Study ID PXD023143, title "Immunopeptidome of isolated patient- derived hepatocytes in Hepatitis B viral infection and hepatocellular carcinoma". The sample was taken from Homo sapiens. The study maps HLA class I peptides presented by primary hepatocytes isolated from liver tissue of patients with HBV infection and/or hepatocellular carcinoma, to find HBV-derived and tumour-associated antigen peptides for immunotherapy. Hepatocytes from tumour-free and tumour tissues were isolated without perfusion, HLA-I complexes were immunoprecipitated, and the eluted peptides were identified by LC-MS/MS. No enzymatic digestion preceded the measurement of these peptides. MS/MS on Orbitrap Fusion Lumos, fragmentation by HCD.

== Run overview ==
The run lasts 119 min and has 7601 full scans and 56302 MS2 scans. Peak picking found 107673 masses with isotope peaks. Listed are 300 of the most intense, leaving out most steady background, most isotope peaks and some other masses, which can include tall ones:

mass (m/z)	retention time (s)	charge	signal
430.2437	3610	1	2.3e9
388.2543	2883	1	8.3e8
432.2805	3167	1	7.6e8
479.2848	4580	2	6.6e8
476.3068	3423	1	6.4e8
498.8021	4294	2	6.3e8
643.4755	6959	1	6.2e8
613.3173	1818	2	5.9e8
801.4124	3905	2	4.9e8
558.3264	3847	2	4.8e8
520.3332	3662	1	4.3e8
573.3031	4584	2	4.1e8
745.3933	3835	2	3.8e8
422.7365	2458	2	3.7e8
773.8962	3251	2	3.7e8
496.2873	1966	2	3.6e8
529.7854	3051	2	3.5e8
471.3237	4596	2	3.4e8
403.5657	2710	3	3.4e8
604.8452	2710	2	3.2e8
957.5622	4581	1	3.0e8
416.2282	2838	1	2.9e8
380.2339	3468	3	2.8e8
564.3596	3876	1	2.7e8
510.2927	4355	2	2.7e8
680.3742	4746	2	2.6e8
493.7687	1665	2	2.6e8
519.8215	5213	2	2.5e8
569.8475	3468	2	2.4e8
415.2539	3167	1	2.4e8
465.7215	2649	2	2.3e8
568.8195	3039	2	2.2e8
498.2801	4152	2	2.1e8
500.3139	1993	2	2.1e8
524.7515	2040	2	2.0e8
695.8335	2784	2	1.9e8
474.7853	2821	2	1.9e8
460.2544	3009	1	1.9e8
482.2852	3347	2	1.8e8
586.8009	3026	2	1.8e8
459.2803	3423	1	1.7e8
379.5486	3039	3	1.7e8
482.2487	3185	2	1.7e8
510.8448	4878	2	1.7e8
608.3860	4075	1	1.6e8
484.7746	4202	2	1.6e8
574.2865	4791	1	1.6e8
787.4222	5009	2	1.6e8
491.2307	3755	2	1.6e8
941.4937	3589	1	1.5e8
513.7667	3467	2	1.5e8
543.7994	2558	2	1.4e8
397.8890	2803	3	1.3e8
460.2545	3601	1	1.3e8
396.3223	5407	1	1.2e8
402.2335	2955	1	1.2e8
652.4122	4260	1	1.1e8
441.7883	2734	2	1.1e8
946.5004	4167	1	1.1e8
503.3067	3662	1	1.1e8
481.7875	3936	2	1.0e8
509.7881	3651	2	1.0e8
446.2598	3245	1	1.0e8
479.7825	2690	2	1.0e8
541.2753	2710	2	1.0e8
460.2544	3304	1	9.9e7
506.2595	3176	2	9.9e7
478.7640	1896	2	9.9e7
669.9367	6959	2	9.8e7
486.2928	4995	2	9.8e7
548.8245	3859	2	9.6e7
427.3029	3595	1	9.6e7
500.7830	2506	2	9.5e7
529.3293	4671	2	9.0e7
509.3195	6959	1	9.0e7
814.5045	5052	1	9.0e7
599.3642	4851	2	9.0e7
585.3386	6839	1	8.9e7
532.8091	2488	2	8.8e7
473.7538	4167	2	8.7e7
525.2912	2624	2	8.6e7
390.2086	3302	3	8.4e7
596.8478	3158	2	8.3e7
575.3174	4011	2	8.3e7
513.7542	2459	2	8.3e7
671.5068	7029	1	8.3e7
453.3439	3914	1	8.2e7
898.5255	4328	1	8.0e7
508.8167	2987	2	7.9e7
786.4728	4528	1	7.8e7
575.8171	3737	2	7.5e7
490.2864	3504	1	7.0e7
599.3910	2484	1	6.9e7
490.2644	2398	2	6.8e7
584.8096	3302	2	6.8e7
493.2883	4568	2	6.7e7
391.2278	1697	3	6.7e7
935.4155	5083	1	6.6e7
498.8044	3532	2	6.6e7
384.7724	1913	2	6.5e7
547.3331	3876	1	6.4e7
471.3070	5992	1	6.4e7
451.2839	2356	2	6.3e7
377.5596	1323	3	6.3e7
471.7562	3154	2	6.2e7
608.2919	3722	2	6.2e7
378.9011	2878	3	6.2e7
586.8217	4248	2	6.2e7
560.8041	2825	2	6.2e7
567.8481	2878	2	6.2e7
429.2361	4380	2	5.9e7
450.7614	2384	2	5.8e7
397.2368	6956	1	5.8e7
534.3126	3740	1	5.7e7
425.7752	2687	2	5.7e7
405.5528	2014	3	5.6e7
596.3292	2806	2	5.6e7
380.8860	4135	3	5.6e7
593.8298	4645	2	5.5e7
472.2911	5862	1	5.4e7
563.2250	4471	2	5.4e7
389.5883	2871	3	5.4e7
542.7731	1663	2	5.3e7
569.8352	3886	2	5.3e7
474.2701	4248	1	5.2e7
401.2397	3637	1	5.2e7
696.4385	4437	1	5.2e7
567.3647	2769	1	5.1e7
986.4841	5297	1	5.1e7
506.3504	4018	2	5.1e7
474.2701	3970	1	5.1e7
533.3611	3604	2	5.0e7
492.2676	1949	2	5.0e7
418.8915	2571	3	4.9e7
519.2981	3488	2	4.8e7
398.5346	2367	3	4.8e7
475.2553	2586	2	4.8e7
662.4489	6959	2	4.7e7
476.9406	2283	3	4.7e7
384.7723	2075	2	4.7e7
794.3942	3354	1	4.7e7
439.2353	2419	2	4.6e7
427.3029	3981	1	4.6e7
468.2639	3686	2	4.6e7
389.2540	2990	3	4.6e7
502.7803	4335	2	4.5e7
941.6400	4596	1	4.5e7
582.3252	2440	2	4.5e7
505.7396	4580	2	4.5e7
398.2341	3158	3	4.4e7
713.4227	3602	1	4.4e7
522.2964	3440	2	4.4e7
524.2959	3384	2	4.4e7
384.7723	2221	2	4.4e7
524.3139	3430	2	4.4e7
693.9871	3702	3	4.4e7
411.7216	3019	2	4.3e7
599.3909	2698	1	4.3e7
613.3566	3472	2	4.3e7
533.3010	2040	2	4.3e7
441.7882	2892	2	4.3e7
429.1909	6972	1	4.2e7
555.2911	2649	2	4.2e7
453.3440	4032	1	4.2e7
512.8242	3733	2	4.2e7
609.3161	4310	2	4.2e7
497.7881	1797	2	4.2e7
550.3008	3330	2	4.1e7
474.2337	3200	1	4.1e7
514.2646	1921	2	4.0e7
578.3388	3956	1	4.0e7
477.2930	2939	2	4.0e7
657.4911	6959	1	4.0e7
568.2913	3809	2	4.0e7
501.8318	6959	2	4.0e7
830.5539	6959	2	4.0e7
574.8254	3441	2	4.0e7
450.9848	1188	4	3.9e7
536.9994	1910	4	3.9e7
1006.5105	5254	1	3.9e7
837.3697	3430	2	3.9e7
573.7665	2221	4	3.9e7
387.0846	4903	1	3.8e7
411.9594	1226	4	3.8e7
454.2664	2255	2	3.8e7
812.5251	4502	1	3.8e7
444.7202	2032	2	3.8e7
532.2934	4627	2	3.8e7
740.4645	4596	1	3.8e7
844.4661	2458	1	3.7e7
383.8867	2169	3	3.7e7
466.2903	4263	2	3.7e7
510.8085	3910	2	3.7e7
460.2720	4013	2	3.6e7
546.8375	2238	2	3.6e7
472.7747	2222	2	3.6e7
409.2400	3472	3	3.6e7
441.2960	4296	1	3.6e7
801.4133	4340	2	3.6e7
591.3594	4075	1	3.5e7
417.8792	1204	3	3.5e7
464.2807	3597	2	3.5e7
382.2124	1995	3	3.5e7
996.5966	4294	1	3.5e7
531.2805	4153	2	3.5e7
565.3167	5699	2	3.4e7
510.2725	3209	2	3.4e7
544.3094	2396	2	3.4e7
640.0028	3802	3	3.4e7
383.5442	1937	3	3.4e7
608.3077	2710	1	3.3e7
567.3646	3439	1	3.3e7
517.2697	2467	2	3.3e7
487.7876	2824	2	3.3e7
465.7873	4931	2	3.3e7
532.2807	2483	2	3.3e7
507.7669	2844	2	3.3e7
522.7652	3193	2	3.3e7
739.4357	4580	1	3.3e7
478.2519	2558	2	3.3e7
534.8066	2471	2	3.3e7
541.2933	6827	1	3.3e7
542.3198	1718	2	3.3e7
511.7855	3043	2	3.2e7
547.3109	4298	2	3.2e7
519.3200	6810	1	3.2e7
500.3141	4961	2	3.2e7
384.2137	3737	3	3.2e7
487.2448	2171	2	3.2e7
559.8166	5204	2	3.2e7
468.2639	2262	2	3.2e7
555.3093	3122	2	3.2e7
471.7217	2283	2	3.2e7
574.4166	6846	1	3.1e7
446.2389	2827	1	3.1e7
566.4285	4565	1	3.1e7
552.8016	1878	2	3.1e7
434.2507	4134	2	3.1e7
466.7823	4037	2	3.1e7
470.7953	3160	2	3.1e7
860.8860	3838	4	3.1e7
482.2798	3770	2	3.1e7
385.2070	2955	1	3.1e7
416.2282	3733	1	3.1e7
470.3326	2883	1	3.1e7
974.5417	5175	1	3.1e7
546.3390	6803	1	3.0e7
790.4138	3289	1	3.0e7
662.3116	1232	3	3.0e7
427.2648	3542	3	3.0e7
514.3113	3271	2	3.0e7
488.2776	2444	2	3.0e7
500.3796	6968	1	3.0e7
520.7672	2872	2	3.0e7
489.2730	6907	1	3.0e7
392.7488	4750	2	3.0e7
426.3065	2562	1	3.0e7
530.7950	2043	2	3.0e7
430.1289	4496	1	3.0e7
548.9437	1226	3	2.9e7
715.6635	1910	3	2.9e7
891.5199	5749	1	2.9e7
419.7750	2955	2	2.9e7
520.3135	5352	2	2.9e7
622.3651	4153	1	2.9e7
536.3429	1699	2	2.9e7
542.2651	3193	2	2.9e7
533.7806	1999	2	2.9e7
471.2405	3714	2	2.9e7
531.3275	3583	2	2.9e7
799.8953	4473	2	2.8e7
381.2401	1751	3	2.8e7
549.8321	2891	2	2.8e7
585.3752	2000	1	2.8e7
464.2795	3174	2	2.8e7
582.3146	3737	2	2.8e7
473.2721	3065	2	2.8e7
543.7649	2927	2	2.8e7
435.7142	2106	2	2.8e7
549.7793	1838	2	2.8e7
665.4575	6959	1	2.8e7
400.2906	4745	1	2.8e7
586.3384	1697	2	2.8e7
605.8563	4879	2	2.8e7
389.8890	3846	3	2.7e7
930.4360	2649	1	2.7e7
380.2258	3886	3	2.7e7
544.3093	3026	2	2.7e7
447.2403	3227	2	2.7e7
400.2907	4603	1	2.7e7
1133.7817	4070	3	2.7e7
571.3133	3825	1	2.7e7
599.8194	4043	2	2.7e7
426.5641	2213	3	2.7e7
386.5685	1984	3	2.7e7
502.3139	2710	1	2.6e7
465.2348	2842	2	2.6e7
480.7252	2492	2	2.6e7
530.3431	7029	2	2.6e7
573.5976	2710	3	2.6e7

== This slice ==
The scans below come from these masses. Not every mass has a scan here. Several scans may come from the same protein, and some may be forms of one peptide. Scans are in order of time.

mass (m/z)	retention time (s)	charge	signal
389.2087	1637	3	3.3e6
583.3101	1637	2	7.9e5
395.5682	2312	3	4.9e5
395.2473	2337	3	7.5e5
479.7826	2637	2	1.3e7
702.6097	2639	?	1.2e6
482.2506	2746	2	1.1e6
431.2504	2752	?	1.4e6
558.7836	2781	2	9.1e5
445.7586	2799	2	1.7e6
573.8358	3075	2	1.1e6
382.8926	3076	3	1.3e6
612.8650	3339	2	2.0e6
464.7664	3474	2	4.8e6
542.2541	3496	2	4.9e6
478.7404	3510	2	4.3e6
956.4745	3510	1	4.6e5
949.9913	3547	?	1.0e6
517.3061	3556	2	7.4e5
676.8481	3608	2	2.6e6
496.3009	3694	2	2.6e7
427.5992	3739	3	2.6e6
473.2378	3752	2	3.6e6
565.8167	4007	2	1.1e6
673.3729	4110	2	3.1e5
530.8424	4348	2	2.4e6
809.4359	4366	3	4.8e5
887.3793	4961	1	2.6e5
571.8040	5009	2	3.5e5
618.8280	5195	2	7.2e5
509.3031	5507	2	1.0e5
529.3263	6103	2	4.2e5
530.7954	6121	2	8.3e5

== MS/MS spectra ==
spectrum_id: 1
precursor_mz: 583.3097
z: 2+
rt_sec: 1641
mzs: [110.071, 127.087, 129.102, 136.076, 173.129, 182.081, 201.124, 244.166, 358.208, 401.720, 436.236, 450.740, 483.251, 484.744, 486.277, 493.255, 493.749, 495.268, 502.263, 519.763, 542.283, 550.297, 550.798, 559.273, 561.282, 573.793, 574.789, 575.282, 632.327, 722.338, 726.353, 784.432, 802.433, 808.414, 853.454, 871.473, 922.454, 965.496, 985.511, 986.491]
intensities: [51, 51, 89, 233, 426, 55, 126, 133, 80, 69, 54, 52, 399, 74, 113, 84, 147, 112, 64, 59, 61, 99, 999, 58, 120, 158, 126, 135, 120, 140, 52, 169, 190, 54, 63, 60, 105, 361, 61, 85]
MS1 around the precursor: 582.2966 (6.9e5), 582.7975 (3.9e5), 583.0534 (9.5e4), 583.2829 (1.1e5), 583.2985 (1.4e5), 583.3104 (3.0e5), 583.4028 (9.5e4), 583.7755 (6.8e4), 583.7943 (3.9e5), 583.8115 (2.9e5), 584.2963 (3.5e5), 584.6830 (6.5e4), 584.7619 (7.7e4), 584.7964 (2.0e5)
Assignment: SIYGLHHNPK (confidence 0.99)
Protein: Cytochrome P450 4A11 (CYP4A11, Q02928) (or a close relative)
Peak identities: 244.166 is y(2), 358.208 is y(3), 495.268 is y(4), 632.327 is y(5), 802.433 is y(7), 401.720 is y(7)^2+, 965.496 is y(8), 483.251 is y(8)^2+, 201.124 is b(2), 808.414 is b(7), 922.454 is b(8), 129.102 is y(1)-H2O, 173.129 is a(2), 110.071 is imm(H), 136.076 is imm(Y)

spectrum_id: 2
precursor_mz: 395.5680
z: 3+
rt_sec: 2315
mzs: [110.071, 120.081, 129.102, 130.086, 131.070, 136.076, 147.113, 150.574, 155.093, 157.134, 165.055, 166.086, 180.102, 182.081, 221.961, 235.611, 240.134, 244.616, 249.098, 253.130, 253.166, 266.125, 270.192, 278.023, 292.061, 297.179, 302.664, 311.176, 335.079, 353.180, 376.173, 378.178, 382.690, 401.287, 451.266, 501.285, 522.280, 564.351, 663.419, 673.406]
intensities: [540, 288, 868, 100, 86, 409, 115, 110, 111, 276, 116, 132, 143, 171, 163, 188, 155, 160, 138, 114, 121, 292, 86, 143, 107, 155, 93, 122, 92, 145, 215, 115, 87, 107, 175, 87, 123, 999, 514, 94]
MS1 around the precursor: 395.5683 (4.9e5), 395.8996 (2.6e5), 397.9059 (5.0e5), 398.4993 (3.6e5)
Assignment: HQQKVLRLY (confidence 0.99)
Protein: NADH dehydrogenase [ubiquinone] 1 beta subcomplex subunit 9 (NDUFB9, Q9Y6M9)
Peak identities: 182.081 is y(1), 451.266 is y(3), 564.351 is y(4), 663.419 is y(5), 266.125 is b(2), 522.280 is b(4), 311.176 is b(5)^2+, 249.098 is b(2)-NH3, 376.173 is b(3)-H2O, 253.130 is b(4)-NH3^2+, 302.664 is b(5)-NH3^2+, 270.192 is int(LR), 110.071 is imm(H), 136.076 is imm(Y)

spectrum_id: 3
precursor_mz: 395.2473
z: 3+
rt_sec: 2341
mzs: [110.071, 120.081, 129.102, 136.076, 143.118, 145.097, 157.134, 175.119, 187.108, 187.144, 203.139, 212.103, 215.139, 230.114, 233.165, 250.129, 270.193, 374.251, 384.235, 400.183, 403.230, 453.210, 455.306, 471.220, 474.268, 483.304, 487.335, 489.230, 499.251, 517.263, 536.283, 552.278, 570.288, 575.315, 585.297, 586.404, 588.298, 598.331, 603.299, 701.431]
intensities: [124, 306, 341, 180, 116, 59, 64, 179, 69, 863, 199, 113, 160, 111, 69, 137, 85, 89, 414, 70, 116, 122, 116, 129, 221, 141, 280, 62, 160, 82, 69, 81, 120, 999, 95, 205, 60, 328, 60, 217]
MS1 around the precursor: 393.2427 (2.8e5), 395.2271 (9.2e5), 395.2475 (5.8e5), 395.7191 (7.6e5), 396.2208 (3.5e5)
Assignment: RLNVDVIRAK (confidence 0.99)
Protein: Synaptotagmin-17 (SYT17, Q9BSW7)
Peak identities: 374.251 is y(3), 487.335 is y(4), 586.404 is y(5), 701.431 is y(6), 270.193 is b(2), 384.235 is b(3), 483.304 is b(4), 598.331 is b(5), 129.102 is y(1)-H2O, 455.306 is a(4)

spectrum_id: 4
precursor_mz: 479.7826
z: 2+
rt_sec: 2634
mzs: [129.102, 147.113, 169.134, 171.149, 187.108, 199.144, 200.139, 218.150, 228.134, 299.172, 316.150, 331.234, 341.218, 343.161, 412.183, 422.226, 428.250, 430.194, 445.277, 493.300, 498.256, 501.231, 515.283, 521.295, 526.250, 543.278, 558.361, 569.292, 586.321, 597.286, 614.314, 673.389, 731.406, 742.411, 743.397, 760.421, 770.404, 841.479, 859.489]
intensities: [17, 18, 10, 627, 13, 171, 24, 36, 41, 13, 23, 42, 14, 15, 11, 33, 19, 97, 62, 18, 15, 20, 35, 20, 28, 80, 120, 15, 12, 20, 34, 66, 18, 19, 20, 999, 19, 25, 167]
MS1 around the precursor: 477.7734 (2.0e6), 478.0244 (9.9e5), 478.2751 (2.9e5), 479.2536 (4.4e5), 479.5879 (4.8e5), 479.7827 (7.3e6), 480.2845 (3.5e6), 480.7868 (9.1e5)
Assignment: VVSDINLAK (confidence 0.99)
Protein: All-trans-retinol dehydrogenase [NAD(+)] ADH4 (ADH4, P08319)
Peak identities: 147.113 is y(1), 218.150 is y(2), 331.234 is y(3), 445.277 is y(4), 558.361 is y(5), 673.389 is y(6), 760.421 is y(7), 859.489 is y(8), 199.144 is b(2), 129.102 is y(1)-H2O, 200.139 is y(2)-H2O, 428.250 is y(4)-NH3, 742.411 is y(7)-H2O, 743.397 is y(7)-NH3, 841.479 is y(8)-H2O, 171.149 is a(2), 187.108 is int(VS), 228.134 is int(IN), 299.172 is int(NLA), 316.150 is int(SDI), 341.218 is int(INL), 343.161 is int(DIN), 430.194 is int(SDIN)

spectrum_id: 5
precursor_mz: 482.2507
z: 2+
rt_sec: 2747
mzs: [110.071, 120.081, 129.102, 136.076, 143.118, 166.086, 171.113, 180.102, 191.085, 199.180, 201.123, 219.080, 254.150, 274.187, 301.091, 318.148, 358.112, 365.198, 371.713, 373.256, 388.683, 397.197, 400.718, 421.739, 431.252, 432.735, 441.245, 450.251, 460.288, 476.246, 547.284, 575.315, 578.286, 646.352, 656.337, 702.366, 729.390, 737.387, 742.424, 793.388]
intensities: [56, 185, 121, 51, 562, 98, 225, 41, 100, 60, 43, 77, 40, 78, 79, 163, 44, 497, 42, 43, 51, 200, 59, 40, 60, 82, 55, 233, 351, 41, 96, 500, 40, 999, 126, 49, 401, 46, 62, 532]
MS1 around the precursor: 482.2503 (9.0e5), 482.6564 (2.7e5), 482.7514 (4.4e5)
Assignment: GLM(ox)ADSVRV (confidence 0.99)
Protein: Cytochrome P450 4A11 (CYP4A11, Q02928) (or a close relative)
Peak identities: 274.187 is y(2), 373.256 is y(3), 460.288 is y(4), 575.315 is y(5), 646.352 is y(6), 793.388 is y(7), 397.197 is y(7)^2+, 171.113 is b(2), 318.148 is b(3), 729.390 is y(7)-CH4SO, 365.198 is y(7)-CH4SO^2+, 388.683 is y(7)-NH3^2+, 254.150 is b(3)-CH4SO, 143.118 is a(2), 450.251 is prec-CH4SO^2+, 191.085 is int(M(ox)A-CO), 219.080 is int(M(ox)A)

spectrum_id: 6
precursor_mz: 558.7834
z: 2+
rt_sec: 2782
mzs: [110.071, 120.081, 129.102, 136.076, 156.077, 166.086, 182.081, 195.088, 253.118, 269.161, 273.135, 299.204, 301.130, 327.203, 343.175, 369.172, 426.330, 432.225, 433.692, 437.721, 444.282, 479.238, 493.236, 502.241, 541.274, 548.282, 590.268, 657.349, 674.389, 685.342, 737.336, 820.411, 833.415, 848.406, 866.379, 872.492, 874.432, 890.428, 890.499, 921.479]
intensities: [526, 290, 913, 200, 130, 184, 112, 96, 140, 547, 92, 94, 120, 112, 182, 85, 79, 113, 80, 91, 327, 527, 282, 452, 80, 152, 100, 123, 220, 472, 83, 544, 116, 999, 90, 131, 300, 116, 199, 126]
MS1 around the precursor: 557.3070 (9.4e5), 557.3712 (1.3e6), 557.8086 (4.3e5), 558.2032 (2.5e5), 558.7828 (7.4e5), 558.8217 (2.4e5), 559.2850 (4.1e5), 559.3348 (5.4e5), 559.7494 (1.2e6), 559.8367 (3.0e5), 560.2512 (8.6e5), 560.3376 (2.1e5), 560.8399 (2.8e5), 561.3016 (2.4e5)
Assignment: RDYLHYHI (confidence 0.98)
Protein: Actin-related protein 2/3 complex subunit 2 (ARPC2, O15144)
Peak identities: 269.161 is y(2), 432.225 is y(3), 548.282 is b(4), 685.342 is b(5), 343.175 is b(5)^2+, 848.406 is b(6), 493.236 is b(7)^2+, 657.349 is a(5), 820.411 is a(6), 110.071 is imm(H), 136.076 is imm(Y)

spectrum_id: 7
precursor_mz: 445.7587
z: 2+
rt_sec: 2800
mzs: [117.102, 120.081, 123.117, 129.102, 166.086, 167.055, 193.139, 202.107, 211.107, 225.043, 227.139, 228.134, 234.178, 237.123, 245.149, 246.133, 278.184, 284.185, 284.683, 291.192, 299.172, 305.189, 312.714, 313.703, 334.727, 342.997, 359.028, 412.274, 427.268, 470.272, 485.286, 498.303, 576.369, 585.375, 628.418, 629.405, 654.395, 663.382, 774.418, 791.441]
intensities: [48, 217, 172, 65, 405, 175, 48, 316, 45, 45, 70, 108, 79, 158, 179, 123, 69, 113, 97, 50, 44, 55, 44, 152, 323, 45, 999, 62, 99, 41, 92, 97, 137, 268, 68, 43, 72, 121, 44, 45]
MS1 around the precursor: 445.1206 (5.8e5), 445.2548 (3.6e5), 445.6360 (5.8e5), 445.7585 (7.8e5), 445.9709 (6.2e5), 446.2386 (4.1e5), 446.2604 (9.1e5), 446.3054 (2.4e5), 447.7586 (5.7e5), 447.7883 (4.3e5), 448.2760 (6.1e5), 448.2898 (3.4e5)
Assignment: VQKNIAAF (confidence 0.99)
Protein: Cholinesterase (BCHE, P06276)
Peak identities: 166.086 is y(1), 237.123 is y(2), 663.382 is y(6), 791.441 is y(7), 228.134 is b(2), 470.272 is b(4), 654.395 is b(6), 774.418 is y(7)-NH3, 211.107 is b(2)-NH3, 299.172 is int(NIA), 427.268 is int(KNIA), 120.081 is imm(F)

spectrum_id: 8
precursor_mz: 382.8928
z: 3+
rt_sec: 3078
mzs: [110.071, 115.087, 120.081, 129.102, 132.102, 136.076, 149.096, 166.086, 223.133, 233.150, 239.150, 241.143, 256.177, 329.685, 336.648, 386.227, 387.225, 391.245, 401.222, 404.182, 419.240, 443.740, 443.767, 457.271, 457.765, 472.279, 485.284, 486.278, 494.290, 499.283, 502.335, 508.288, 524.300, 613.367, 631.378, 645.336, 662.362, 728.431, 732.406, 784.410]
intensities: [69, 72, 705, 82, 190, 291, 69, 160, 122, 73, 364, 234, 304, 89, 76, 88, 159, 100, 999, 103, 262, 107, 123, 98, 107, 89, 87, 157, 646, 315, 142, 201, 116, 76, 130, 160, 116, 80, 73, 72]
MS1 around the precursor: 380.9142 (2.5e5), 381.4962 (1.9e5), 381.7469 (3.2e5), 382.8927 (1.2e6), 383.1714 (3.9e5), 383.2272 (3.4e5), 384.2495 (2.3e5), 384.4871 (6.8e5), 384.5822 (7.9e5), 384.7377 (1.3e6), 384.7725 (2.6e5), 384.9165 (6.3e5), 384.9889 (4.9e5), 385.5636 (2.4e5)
Assignment: VRYPERITI (confidence 0.99)
Protein: Serine/threonine-protein phosphatase 2A catalytic subunit beta isoform (PPP2CB, P62714)
Peak identities: 132.102 is y(1), 233.150 is y(2), 502.335 is y(4), 631.378 is y(5), 728.431 is y(6), 524.300 is y(8)^2+, 256.177 is b(2), 419.240 is b(3), 645.336 is b(5), 401.222 is b(6)^2+, 457.765 is b(7)^2+, 508.288 is b(8)^2+, 613.367 is y(5)-H2O, 239.150 is b(2)-NH3, 120.081 is b(2)-NH3^2+, 784.410 is b(6)-NH3, 499.283 is b(8)-H2O^2+, 391.245 is a(3), 136.076 is imm(Y)

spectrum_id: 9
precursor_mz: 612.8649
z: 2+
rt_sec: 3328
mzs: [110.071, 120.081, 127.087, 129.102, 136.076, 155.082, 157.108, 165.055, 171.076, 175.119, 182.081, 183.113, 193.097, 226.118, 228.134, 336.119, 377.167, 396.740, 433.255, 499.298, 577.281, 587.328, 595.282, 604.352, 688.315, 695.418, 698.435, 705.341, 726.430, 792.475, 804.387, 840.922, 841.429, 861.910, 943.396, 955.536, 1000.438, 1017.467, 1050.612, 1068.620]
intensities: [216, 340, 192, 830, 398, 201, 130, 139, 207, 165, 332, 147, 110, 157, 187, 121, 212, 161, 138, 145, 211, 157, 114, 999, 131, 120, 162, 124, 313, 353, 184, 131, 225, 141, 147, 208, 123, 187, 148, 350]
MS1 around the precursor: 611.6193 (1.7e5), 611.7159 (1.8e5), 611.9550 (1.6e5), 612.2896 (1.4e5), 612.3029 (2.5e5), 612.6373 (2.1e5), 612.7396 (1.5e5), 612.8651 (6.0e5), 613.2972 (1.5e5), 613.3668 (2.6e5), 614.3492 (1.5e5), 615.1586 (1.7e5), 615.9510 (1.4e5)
Assignment: RLYPPVPGIGR (confidence 0.99)
Protein: Cytochrome P450 4A11 (CYP4A11, Q02928) (or a close relative)
Peak identities: 175.119 is y(1), 499.298 is y(5), 695.418 is y(7), 792.475 is y(8), 396.740 is y(8)^2+, 955.536 is y(9), 1068.620 is y(10), 433.255 is b(3), 726.430 is b(6), 1050.612 is b(10), 157.108 is y(1)-H2O, 698.435 is a(6), 604.352 is prec-NH3^2+, 228.134 is int(GIG), 136.076 is imm(Y)

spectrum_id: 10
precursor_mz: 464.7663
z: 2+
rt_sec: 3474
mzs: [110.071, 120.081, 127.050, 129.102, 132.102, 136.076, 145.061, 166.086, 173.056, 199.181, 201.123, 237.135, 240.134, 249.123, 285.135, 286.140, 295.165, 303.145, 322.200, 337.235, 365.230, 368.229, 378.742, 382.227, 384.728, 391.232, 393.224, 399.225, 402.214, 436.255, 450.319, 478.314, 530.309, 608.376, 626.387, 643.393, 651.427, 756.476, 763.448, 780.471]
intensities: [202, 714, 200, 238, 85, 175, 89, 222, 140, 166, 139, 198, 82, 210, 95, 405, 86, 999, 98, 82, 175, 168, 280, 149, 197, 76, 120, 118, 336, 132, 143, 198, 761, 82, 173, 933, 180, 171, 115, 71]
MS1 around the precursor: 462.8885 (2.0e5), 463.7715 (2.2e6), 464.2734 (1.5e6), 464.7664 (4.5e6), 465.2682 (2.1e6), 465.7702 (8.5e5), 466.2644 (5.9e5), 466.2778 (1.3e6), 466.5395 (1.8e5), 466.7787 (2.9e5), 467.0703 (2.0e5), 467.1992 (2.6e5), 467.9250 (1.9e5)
Assignment: GDIIKVHF (confidence 0.99)
Protein: Coagulation factor V (F5, P12259)
Peak identities: 166.086 is y(1), 303.145 is y(2), 402.214 is y(3), 530.309 is y(4), 643.393 is y(5), 322.200 is y(5)^2+, 756.476 is y(6), 378.742 is y(6)^2+, 436.255 is y(7)^2+, 173.056 is b(2), 286.140 is b(3), 399.225 is b(4), 626.387 is b(6), 763.448 is b(7), 382.227 is b(7)^2+, 285.135 is y(2)-H2O, 608.376 is b(6)-H2O, 145.061 is a(2), 237.135 is int(VH), 365.230 is int(KVH), 478.314 is int(IKVH), 110.071 is imm(H), 120.081 is imm(F)

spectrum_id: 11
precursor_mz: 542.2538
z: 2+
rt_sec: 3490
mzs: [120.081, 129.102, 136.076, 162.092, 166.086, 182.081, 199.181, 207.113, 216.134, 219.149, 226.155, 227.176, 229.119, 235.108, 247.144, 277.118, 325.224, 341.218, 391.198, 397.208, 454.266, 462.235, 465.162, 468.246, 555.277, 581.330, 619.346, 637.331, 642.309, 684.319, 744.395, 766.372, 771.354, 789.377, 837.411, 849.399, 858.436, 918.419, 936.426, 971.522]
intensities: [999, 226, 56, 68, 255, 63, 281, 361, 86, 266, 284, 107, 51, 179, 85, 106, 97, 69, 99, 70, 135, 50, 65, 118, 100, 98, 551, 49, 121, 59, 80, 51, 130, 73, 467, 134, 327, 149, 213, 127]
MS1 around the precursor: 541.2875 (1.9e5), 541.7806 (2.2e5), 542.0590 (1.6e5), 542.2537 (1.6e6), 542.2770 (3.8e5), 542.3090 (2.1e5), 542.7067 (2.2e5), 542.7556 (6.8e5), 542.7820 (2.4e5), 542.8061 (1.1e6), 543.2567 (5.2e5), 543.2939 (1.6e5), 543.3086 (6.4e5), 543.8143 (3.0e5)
Assignment: FSDDPKVEF (confidence 0.99)
Protein: Collagen alpha-3(VI) chain (COL6A3, P12111)
Peak identities: 166.086 is y(1), 619.346 is y(5), 849.399 is y(7), 936.426 is y(8), 235.108 is b(2), 465.162 is b(4), 789.377 is b(7), 918.419 is b(8), 277.118 is y(2)-H2O, 207.113 is a(2), 226.155 is int(PK), 229.119 is int(VE), 325.224 is int(PKV), 454.266 is int(PKVE), 120.081 is imm(F)
Likely also present: ILNYIASKY (2+, m/z 542.81): 182.081 is y(1), 227.176 is b(2), 341.218 is b(3), 397.208 is y(3), 468.246 is y(4), 581.330 is y(5), 744.395 is y(6), 858.436 is y(7), 971.522 is y(8)

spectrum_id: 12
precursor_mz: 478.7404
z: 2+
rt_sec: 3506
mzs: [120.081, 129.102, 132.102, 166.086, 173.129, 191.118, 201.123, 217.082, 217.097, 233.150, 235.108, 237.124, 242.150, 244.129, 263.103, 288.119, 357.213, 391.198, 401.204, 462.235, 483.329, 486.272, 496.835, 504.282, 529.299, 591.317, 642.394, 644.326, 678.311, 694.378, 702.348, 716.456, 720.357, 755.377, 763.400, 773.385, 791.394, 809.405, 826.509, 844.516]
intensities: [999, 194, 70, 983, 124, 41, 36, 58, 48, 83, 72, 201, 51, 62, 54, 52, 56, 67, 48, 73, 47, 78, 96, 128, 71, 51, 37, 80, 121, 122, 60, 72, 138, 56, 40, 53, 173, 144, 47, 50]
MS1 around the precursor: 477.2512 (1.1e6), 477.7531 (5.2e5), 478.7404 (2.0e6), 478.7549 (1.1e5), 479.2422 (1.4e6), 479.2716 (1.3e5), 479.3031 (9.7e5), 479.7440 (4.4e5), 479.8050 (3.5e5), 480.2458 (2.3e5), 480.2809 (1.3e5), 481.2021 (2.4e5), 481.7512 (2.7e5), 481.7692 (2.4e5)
Assignment: FDKISEAF (confidence 0.99)
Protein: All-trans-retinol dehydrogenase [NAD(+)] ADH4 (ADH4, P08319)
Peak identities: 166.086 is y(1), 237.124 is y(2), 694.378 is y(6), 809.405 is y(7), 263.103 is b(2), 391.198 is b(3), 504.282 is b(4), 591.317 is b(5), 720.357 is b(6), 791.394 is b(7), 486.272 is b(4)-H2O, 244.129 is b(4)-NH3^2+, 702.348 is b(6)-H2O, 773.385 is b(7)-H2O, 235.108 is a(2), 763.400 is a(7), 173.129 is int(IS-CO), 201.123 is int(IS), 217.082 is int(SE), 288.119 is int(SEA), 357.213 is int(DKI), 401.204 is int(ISEA), 120.081 is imm(F)
Likely also present: IQKIIETL (2+, m/z 479.30): 132.102 is y(1), 233.150 is y(2), 242.150 is b(2), 483.329 is b(4), 716.456 is y(6), 826.509 is b(7), 844.516 is y(7)

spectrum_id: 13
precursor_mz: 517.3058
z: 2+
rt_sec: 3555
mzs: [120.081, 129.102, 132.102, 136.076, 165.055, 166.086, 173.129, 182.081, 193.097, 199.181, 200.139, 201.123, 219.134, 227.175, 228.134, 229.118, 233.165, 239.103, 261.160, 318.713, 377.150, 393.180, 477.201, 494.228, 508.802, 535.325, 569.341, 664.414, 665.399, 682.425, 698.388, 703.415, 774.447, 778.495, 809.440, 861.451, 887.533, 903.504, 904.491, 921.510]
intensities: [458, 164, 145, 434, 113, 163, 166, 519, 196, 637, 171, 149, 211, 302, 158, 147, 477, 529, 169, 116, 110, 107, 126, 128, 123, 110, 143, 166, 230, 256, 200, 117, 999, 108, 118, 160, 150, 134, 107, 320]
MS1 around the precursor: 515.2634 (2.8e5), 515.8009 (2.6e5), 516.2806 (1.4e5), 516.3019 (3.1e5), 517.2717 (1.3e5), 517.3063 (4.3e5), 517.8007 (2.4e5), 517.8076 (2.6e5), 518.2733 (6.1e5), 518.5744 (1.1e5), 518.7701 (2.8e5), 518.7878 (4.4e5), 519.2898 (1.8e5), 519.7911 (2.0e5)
Assignment: QLKAQILGY (confidence 0.99)
Protein: Centriole and centriolar satellite protein OFD1 (OFD1, O75665)
Peak identities: 182.081 is y(1), 239.103 is y(2), 569.341 is b(5), 682.425 is b(6), 664.414 is b(6)-H2O, 665.399 is b(6)-NH3, 778.495 is b(7)-NH3, 508.802 is prec-NH3^2+, 136.076 is imm(Y)

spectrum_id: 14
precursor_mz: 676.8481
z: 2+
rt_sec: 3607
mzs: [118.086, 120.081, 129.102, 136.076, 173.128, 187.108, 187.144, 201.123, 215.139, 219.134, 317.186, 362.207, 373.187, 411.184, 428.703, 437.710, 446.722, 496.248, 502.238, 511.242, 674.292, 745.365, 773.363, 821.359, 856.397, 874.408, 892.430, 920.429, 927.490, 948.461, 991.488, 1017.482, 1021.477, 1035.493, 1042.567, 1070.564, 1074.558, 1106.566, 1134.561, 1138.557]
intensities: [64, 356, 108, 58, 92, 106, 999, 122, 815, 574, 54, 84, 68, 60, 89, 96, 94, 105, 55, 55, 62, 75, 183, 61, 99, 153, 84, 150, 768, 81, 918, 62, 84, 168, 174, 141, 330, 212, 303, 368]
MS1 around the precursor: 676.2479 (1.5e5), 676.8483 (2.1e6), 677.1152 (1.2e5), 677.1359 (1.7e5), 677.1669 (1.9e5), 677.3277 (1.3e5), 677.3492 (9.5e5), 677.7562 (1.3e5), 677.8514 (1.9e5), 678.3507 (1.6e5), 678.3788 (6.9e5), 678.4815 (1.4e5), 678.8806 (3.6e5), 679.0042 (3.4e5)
Assignment: TLFPM(ox)RGESVTV (confidence 0.99)
Protein: Coagulation factor V (F5, P12259)
Peak identities: 118.086 is y(1), 219.134 is y(2), 991.488 is y(9), 496.248 is y(9)^2+, 1138.557 is y(10), 215.139 is b(2), 362.207 is b(3), 948.461 is b(8), 1035.493 is b(9), 1134.561 is b(10), 201.123 is y(2)-H2O, 927.490 is y(9)-CH4SO, 1074.558 is y(10)-CH4SO, 745.365 is b(6)-NH3, 373.187 is b(6)-NH3^2+, 1017.482 is b(9)-H2O, 1070.564 is b(10)-CH4SO, 187.144 is a(2), 1106.566 is a(10), 187.108 is int(SV), 674.292 is int(PM(ox)RGES), 120.081 is imm(F)

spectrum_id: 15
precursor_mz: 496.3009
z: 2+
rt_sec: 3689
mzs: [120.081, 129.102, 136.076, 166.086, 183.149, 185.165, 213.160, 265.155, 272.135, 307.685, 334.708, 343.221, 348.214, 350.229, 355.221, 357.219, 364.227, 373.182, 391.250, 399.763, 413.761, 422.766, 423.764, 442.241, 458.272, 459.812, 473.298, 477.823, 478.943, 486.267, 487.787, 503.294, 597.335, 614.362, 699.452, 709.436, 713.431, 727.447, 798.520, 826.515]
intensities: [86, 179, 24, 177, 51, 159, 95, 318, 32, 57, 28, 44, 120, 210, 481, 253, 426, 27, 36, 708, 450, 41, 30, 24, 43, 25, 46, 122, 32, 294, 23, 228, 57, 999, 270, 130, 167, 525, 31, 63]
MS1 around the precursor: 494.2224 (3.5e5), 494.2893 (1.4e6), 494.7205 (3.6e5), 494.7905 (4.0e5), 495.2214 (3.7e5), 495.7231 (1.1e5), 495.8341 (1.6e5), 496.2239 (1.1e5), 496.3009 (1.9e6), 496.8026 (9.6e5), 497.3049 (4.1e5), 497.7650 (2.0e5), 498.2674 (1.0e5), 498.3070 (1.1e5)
Assignment: RDTLKIVF (confidence 0.99)
Protein: Coagulation factor V (F5, P12259)
Peak identities: 166.086 is y(1), 265.155 is y(2), 272.135 is b(2), 373.182 is b(3), 486.267 is b(4), 614.362 is b(5), 307.685 is b(5)^2+, 727.447 is b(6), 364.227 is b(6)^2+, 826.515 is b(7), 413.761 is b(7)^2+, 597.335 is b(5)-NH3, 709.436 is b(6)-H2O, 355.221 is b(6)-H2O^2+, 458.272 is a(4), 699.452 is a(6), 798.520 is a(7), 487.787 is prec-NH3^2+, 185.165 is int(IV-CO), 213.160 is int(IV), 120.081 is imm(F)

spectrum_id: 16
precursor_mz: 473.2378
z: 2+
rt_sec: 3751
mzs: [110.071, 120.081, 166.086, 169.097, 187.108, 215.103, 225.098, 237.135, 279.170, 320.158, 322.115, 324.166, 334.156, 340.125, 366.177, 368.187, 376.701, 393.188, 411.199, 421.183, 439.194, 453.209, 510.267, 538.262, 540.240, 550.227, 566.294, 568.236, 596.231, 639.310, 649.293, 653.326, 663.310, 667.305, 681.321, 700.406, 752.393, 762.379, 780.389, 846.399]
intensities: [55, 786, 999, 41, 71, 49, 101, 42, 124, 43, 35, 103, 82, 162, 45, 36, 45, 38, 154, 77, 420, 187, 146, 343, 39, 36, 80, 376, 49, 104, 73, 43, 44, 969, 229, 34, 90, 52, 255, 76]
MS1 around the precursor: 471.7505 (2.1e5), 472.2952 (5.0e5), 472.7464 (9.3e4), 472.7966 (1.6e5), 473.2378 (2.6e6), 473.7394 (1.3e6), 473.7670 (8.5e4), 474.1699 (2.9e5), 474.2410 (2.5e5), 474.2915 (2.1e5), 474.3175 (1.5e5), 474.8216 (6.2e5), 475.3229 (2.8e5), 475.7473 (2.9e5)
Assignment: VDSHVELF (confidence 0.99)
Protein: Inhibitor of growth protein 1 (ING1, Q9UK53)
Peak identities: 166.086 is y(1), 279.170 is y(2), 846.399 is y(7), 215.103 is b(2), 439.194 is b(4), 538.262 is b(5), 667.305 is b(6), 334.156 is b(6)^2+, 780.389 is b(7), 421.183 is b(4)-H2O, 649.293 is b(6)-H2O, 762.379 is b(7)-H2O, 187.108 is a(2), 411.199 is a(4), 510.267 is a(5), 639.310 is a(6), 752.393 is a(7), 225.098 is int(SH), 237.135 is int(HV), 322.115 is int(DSH-H2O), 324.166 is int(SHV), 340.125 is int(DSH), 366.177 is int(HVE), 453.209 is int(SHVE), 110.071 is imm(H), 120.081 is imm(F)

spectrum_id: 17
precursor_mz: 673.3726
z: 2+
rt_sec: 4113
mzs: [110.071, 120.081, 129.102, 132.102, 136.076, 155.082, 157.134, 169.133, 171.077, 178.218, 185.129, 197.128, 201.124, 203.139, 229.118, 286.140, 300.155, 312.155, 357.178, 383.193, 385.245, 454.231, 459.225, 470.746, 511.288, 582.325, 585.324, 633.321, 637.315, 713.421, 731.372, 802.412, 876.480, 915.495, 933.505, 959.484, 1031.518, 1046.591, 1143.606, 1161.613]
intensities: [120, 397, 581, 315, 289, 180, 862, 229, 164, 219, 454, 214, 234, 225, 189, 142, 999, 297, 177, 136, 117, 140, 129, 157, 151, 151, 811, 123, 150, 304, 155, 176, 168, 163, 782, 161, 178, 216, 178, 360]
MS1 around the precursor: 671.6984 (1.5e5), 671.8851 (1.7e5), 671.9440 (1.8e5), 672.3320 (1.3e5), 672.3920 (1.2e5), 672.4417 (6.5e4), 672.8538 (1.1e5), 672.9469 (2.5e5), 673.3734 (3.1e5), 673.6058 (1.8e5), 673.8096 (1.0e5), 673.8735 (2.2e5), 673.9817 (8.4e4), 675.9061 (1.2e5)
Assignment: ALDLGYKPGVEAI (confidence 0.99)
Protein: NADH-ubiquinone oxidoreductase 75 kDa subunit, mitochondrial (NDUFS1, P28331)
Peak identities: 132.102 is y(1), 203.139 is y(2), 585.324 is y(6), 713.421 is y(7), 876.480 is y(8), 933.505 is y(9), 1046.591 is y(10), 1161.613 is y(11), 185.129 is b(2), 300.155 is b(3), 633.321 is b(6), 915.495 is b(9), 1143.606 is b(11), 157.134 is a(2), 155.082 is int(PG), 201.124 is int(LD-CO), 229.118 is int(LD), 286.140 is int(DLG), 357.178 is int(GVEA), 383.193 is int(PGVE), 454.231 is int(PGVEA), 136.076 is imm(Y)

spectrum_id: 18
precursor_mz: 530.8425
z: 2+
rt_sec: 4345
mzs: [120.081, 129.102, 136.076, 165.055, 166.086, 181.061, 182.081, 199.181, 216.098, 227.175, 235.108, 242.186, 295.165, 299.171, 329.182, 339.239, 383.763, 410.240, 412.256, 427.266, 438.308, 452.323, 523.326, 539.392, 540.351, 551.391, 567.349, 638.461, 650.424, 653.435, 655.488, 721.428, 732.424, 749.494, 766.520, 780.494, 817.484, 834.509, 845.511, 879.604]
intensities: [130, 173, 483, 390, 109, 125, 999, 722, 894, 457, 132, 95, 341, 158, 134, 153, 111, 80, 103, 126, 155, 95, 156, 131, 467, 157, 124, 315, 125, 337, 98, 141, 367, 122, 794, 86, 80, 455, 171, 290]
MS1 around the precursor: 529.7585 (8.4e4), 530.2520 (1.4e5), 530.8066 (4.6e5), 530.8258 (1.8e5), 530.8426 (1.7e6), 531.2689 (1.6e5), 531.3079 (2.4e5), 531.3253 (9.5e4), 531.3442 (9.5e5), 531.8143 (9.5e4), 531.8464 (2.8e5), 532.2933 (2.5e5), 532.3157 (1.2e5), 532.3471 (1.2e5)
Assignment: LLIKAVQLY (confidence 0.99)
Protein: Cytochrome P450 4A11 (CYP4A11, Q02928)
Peak identities: 182.081 is y(1), 295.165 is y(2), 721.428 is y(6), 834.509 is y(7), 227.175 is b(2), 539.392 is b(5), 638.461 is b(6), 766.520 is b(7), 383.763 is b(7)^2+, 879.604 is b(8), 817.484 is y(7)-NH3, 749.494 is b(7)-NH3, 199.181 is a(2), 242.186 is int(IK), 299.171 is int(AVQ), 412.256 is int(AVQL), 427.266 is int(KAVQ), 136.076 is imm(Y)

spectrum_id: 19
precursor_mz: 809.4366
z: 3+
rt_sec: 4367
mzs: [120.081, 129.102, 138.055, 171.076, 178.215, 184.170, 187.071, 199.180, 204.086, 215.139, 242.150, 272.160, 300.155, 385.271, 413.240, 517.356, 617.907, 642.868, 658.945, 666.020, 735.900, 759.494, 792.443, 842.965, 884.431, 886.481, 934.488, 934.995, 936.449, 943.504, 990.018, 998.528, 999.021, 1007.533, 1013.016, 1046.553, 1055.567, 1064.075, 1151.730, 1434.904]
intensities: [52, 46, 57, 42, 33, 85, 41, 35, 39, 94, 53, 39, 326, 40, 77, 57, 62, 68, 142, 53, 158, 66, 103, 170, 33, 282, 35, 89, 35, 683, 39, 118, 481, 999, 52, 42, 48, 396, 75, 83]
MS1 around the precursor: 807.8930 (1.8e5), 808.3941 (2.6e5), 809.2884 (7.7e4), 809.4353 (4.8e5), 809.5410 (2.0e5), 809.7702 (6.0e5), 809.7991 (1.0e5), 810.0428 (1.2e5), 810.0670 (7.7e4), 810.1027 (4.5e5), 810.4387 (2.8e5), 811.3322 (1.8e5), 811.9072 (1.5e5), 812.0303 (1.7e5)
Assignment: ADIIQNSTLGEAEIERERGVIL (confidence 0.90)
Protein: Mitochondrial-processing peptidase subunit beta (PMPCB, O75439)
Peak identities: 642.868 is y(11)^2+, 735.900 is y(13)^2+, 792.443 is y(14)^2+, 842.965 is y(15)^2+, 886.481 is y(16)^2+, 943.504 is y(17)^2+, 1007.533 is y(18)^2+, 1064.075 is y(19)^2+, 187.071 is b(2), 300.155 is b(3), 413.240 is b(4), 934.995 is y(17)-NH3^2+, 998.528 is y(18)-H2O^2+, 999.021 is y(18)-NH3^2+, 1055.567 is y(19)-NH3^2+, 272.160 is a(3), 215.139 is int(TL), 242.150 is int(IQ)

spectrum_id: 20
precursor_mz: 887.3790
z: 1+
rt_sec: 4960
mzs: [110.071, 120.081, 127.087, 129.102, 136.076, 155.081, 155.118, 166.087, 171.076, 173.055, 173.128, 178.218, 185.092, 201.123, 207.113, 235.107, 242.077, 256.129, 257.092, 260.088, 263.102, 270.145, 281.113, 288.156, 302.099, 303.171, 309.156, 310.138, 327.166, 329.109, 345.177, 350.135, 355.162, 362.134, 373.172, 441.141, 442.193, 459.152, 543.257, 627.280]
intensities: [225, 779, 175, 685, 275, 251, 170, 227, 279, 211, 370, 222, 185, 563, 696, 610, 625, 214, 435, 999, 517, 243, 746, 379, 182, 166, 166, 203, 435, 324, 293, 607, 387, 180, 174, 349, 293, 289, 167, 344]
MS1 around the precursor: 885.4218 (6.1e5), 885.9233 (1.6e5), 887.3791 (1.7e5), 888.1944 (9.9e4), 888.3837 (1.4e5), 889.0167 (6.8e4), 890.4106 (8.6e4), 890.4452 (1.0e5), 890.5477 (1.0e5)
Assignment: GDSLSFDF (confidence 0.90)
Protein: Merlin (NF2, P35240)
Peak identities: 166.087 is y(1), 281.113 is y(2), 173.055 is b(2), 260.088 is b(3), 373.172 is b(4), 263.102 is y(2)-H2O, 355.162 is b(4)-H2O, 442.193 is b(5)-H2O, 345.177 is a(4), 270.145 is int(SLS-H2O), 288.156 is int(SLS), 350.135 is int(SFD), 120.081 is imm(F)

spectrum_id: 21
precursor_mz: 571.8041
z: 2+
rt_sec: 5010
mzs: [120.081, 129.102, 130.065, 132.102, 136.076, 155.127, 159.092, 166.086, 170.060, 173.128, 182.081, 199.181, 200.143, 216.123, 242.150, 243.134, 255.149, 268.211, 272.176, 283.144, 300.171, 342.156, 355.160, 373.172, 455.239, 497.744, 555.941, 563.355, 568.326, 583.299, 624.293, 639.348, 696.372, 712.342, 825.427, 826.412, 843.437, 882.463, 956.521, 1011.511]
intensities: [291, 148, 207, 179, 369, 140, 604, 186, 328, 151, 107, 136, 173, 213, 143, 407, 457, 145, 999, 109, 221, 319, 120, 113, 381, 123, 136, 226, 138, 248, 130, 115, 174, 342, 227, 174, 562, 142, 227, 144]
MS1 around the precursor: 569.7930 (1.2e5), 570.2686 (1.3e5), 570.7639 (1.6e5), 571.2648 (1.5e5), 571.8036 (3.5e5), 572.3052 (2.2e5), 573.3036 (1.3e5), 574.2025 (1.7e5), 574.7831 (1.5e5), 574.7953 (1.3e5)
Assignment: WLFGHIQEL (confidence 0.99)
Protein: Cytochrome P450 4A11 (CYP4A11, Q02928)
Peak identities: 132.102 is y(1), 639.348 is y(5), 696.372 is y(6), 843.437 is y(7), 956.521 is y(8), 300.171 is b(2), 882.463 is b(7), 1011.511 is b(8), 243.134 is y(2)-H2O, 825.427 is y(7)-H2O, 826.412 is y(7)-NH3, 497.744 is b(8)-NH3^2+, 272.176 is a(2), 242.150 is int(IQ), 342.156 is int(FGH), 455.239 is int(LFGH), 120.081 is imm(F), 159.092 is imm(W)

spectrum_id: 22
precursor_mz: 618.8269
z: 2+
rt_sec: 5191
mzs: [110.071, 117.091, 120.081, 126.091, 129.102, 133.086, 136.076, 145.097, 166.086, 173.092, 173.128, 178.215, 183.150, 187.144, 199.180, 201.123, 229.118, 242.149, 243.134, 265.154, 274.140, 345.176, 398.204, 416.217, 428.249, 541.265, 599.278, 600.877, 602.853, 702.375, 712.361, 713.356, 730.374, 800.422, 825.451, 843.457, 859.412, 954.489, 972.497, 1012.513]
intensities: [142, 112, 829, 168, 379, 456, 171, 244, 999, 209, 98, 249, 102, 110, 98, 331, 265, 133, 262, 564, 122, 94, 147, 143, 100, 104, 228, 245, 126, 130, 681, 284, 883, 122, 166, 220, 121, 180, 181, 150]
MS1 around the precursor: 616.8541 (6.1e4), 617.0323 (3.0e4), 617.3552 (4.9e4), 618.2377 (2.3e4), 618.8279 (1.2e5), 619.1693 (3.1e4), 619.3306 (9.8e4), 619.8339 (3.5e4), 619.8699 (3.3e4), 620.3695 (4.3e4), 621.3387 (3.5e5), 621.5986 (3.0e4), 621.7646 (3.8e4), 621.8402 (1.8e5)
Assignment: TATAASNLIEVF (confidence 0.99)
Protein: NADH-ubiquinone oxidoreductase 75 kDa subunit, mitochondrial (NDUFS1, P28331)
Peak identities: 166.086 is y(1), 265.154 is y(2), 173.092 is b(2), 274.140 is b(3), 345.176 is b(4), 416.217 is b(5), 730.374 is b(8), 843.457 is b(9), 972.497 is b(10), 398.204 is b(5)-H2O, 599.278 is b(7)-H2O, 712.361 is b(8)-H2O, 825.451 is b(9)-H2O, 954.489 is b(10)-H2O, 145.097 is a(2), 702.375 is a(8), 201.123 is int(EV-CO), 229.118 is int(EV), 243.134 is int(IE), 428.249 is int(SNLI), 120.081 is imm(F)

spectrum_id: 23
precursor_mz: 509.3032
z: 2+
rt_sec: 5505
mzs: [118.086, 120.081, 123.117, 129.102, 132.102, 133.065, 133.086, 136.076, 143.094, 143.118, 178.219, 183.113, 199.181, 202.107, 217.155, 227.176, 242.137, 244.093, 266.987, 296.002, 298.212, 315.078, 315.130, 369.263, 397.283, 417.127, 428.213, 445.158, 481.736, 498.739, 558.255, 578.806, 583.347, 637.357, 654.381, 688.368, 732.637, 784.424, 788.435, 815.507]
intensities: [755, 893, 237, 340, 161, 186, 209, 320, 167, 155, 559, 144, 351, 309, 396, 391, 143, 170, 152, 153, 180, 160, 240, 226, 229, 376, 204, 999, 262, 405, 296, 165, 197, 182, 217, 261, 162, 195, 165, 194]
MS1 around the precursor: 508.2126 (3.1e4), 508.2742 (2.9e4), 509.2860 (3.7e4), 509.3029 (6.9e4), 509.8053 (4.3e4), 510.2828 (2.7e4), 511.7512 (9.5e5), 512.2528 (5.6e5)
Assignment: ILLNEAFVV (confidence 0.90)
Protein: Cholinesterase (BCHE, P06276)
Peak identities: 118.086 is y(1), 217.155 is y(2), 227.176 is b(2), 583.347 is b(5), 654.381 is b(6), 637.357 is b(6)-NH3, 784.424 is b(7)-NH3, 199.181 is a(2), 315.130 is int(NEA), 428.213 is int(LNEA), 120.081 is imm(F)

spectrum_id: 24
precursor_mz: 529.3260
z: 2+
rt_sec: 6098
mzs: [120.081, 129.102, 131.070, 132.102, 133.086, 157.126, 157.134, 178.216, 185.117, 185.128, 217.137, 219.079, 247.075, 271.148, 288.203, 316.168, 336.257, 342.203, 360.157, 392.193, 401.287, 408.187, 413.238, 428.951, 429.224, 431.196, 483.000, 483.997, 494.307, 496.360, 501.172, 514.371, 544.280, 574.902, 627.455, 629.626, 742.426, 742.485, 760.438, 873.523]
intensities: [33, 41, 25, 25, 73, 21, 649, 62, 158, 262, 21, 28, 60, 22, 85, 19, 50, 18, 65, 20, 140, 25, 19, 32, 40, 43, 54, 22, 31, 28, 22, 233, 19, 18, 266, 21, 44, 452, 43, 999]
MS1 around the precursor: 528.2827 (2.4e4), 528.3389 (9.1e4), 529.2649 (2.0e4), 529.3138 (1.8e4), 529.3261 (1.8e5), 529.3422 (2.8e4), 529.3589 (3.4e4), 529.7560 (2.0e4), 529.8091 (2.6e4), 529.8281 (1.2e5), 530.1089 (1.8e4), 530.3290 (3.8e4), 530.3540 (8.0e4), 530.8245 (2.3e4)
Assignment: AIMDLLLRL (confidence 0.65) / ALMDLLLRL (confidence 0.35)
I/L variants: identical fragment masses.
Protein: Serine/threonine-protein phosphatase 6 regulatory subunit 1 (PPP6R1, Q9UPN7) (or a close relative)
Peak identities for the leading candidate: 132.102 is y(1), 288.203 is y(2), 401.287 is y(3), 514.371 is y(4), 627.455 is y(5), 742.485 is y(6), 873.523 is y(7), 185.128 is b(2), 316.168 is b(3), 431.196 is b(4), 544.280 is b(5), 496.360 is y(4)-H2O, 157.134 is a(2), 219.079 is int(MD-CO), 247.075 is int(MD), 342.203 is int(DLL), 360.157 is int(IMD)

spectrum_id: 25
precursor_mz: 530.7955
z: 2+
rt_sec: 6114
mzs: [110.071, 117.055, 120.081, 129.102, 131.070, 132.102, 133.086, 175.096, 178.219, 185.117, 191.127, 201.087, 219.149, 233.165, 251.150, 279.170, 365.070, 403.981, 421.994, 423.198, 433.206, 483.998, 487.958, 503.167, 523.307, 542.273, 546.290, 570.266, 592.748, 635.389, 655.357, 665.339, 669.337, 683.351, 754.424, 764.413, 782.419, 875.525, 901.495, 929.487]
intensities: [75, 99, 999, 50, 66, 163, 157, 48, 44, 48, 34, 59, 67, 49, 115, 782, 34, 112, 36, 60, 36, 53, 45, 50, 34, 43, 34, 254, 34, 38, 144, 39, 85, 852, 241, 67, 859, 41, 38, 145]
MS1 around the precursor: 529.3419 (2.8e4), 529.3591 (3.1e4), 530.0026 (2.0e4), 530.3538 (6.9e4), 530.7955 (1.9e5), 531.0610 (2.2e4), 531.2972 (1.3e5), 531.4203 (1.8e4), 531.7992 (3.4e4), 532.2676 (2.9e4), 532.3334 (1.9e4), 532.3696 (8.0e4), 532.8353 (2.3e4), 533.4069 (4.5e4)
Assignment: HLGDFLVFL (confidence 0.99)
Protein: Probable E3 ubiquitin-protein ligase HERC1 (HERC1, Q15751)
Peak identities: 132.102 is y(1), 279.170 is y(2), 251.150 is b(2), 423.198 is b(4), 570.266 is b(5), 683.351 is b(6), 782.419 is b(7), 929.487 is b(8), 665.339 is b(6)-H2O, 764.413 is b(7)-H2O, 542.273 is a(5), 655.357 is a(6), 754.424 is a(7), 901.495 is a(8), 433.206 is int(LGDF), 110.071 is imm(H), 120.081 is imm(F)

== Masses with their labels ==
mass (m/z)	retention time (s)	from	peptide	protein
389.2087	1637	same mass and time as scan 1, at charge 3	SIYGLHHNPK	CYP4A11 (or a close relative)
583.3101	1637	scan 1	SIYGLHHNPK	CYP4A11 (or a close relative)
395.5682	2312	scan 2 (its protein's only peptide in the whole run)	HQQKVLRLY	NDUFB9 (rests on one peptide)
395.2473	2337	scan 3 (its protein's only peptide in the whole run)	RLNVDVIRAK	SYT17 (rests on one peptide)
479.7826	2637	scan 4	VVSDINLAK	ADH4
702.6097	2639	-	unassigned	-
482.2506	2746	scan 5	GLM(ox)ADSVRV	CYP4A11 (or a close relative)
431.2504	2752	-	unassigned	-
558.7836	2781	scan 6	RDYLHYHI	ARPC2
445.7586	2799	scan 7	VQKNIAAF	BCHE
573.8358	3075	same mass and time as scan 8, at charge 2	VRYPERITI	PPP2CB
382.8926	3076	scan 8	VRYPERITI	PPP2CB
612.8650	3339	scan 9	RLYPPVPGIGR	CYP4A11 (or a close relative)
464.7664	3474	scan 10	GDIIKVHF	F5
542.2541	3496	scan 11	FSDDPKVEF	COL6A3
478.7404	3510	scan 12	FDKISEAF	ADH4
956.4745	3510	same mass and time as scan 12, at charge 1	FDKISEAF	ADH4
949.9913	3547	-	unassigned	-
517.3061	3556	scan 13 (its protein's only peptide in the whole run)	QLKAQILGY	OFD1 (rests on one peptide)
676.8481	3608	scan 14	TLFPM(ox)RGESVTV	F5
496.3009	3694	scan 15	RDTLKIVF	F5
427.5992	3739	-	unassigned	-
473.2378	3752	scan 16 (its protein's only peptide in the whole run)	VDSHVELF	ING1 (rests on one peptide)
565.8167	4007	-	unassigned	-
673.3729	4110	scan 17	ALDLGYKPGVEAI	NDUFS1
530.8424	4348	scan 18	LLIKAVQLY	CYP4A11
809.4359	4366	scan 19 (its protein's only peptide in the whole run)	ADIIQNSTLGEAEIERERGVIL	PMPCB (rests on one peptide)
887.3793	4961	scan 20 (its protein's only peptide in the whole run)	GDSLSFDF	NF2 (rests on one peptide)
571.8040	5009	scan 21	WLFGHIQEL	CYP4A11
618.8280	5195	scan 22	TATAASNLIEVF	NDUFS1
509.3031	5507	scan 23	ILLNEAFVV	BCHE
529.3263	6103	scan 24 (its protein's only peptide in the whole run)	AIMDLLLRL (I or L uncertain)	PPP6R1 (or a close relative) (rests on one peptide)
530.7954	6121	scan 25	HLGDFLVFL	HERC1

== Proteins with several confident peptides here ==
- Scans 1, 5, 9, 18 and 21: 5 peptides of Cytochrome P450 4A11 (CYP4A11, Q02928). These scans cover residues 30-38, 58-66, 160-168, 381-391 and 414-423 of its 519 residues. 3 of the peptides could also come from a close relative.
- Scans 4 and 12: 2 peptides of All-trans-retinol dehydrogenase [NAD(+)] ADH4 (ADH4, P08319). These scans cover residues 157-165 and 358-365 of its 380 residues.
- Scans 7 and 23: 2 peptides of Cholinesterase (BCHE, P06276). These scans cover residues 206-213 and 300-308 of its 602 residues.
- Scans 10, 14 and 15: 3 peptides of Coagulation factor V (F5, P12259). These scans cover residues 95-102, 428-435 and 642-653 of its 2224 residues.
- Scans 17 and 22: 2 peptides of NADH-ubiquinone oxidoreductase 75 kDa subunit, mitochondrial (NDUFS1, P28331). These scans cover residues 24-35 and 525-537 of its 727 residues.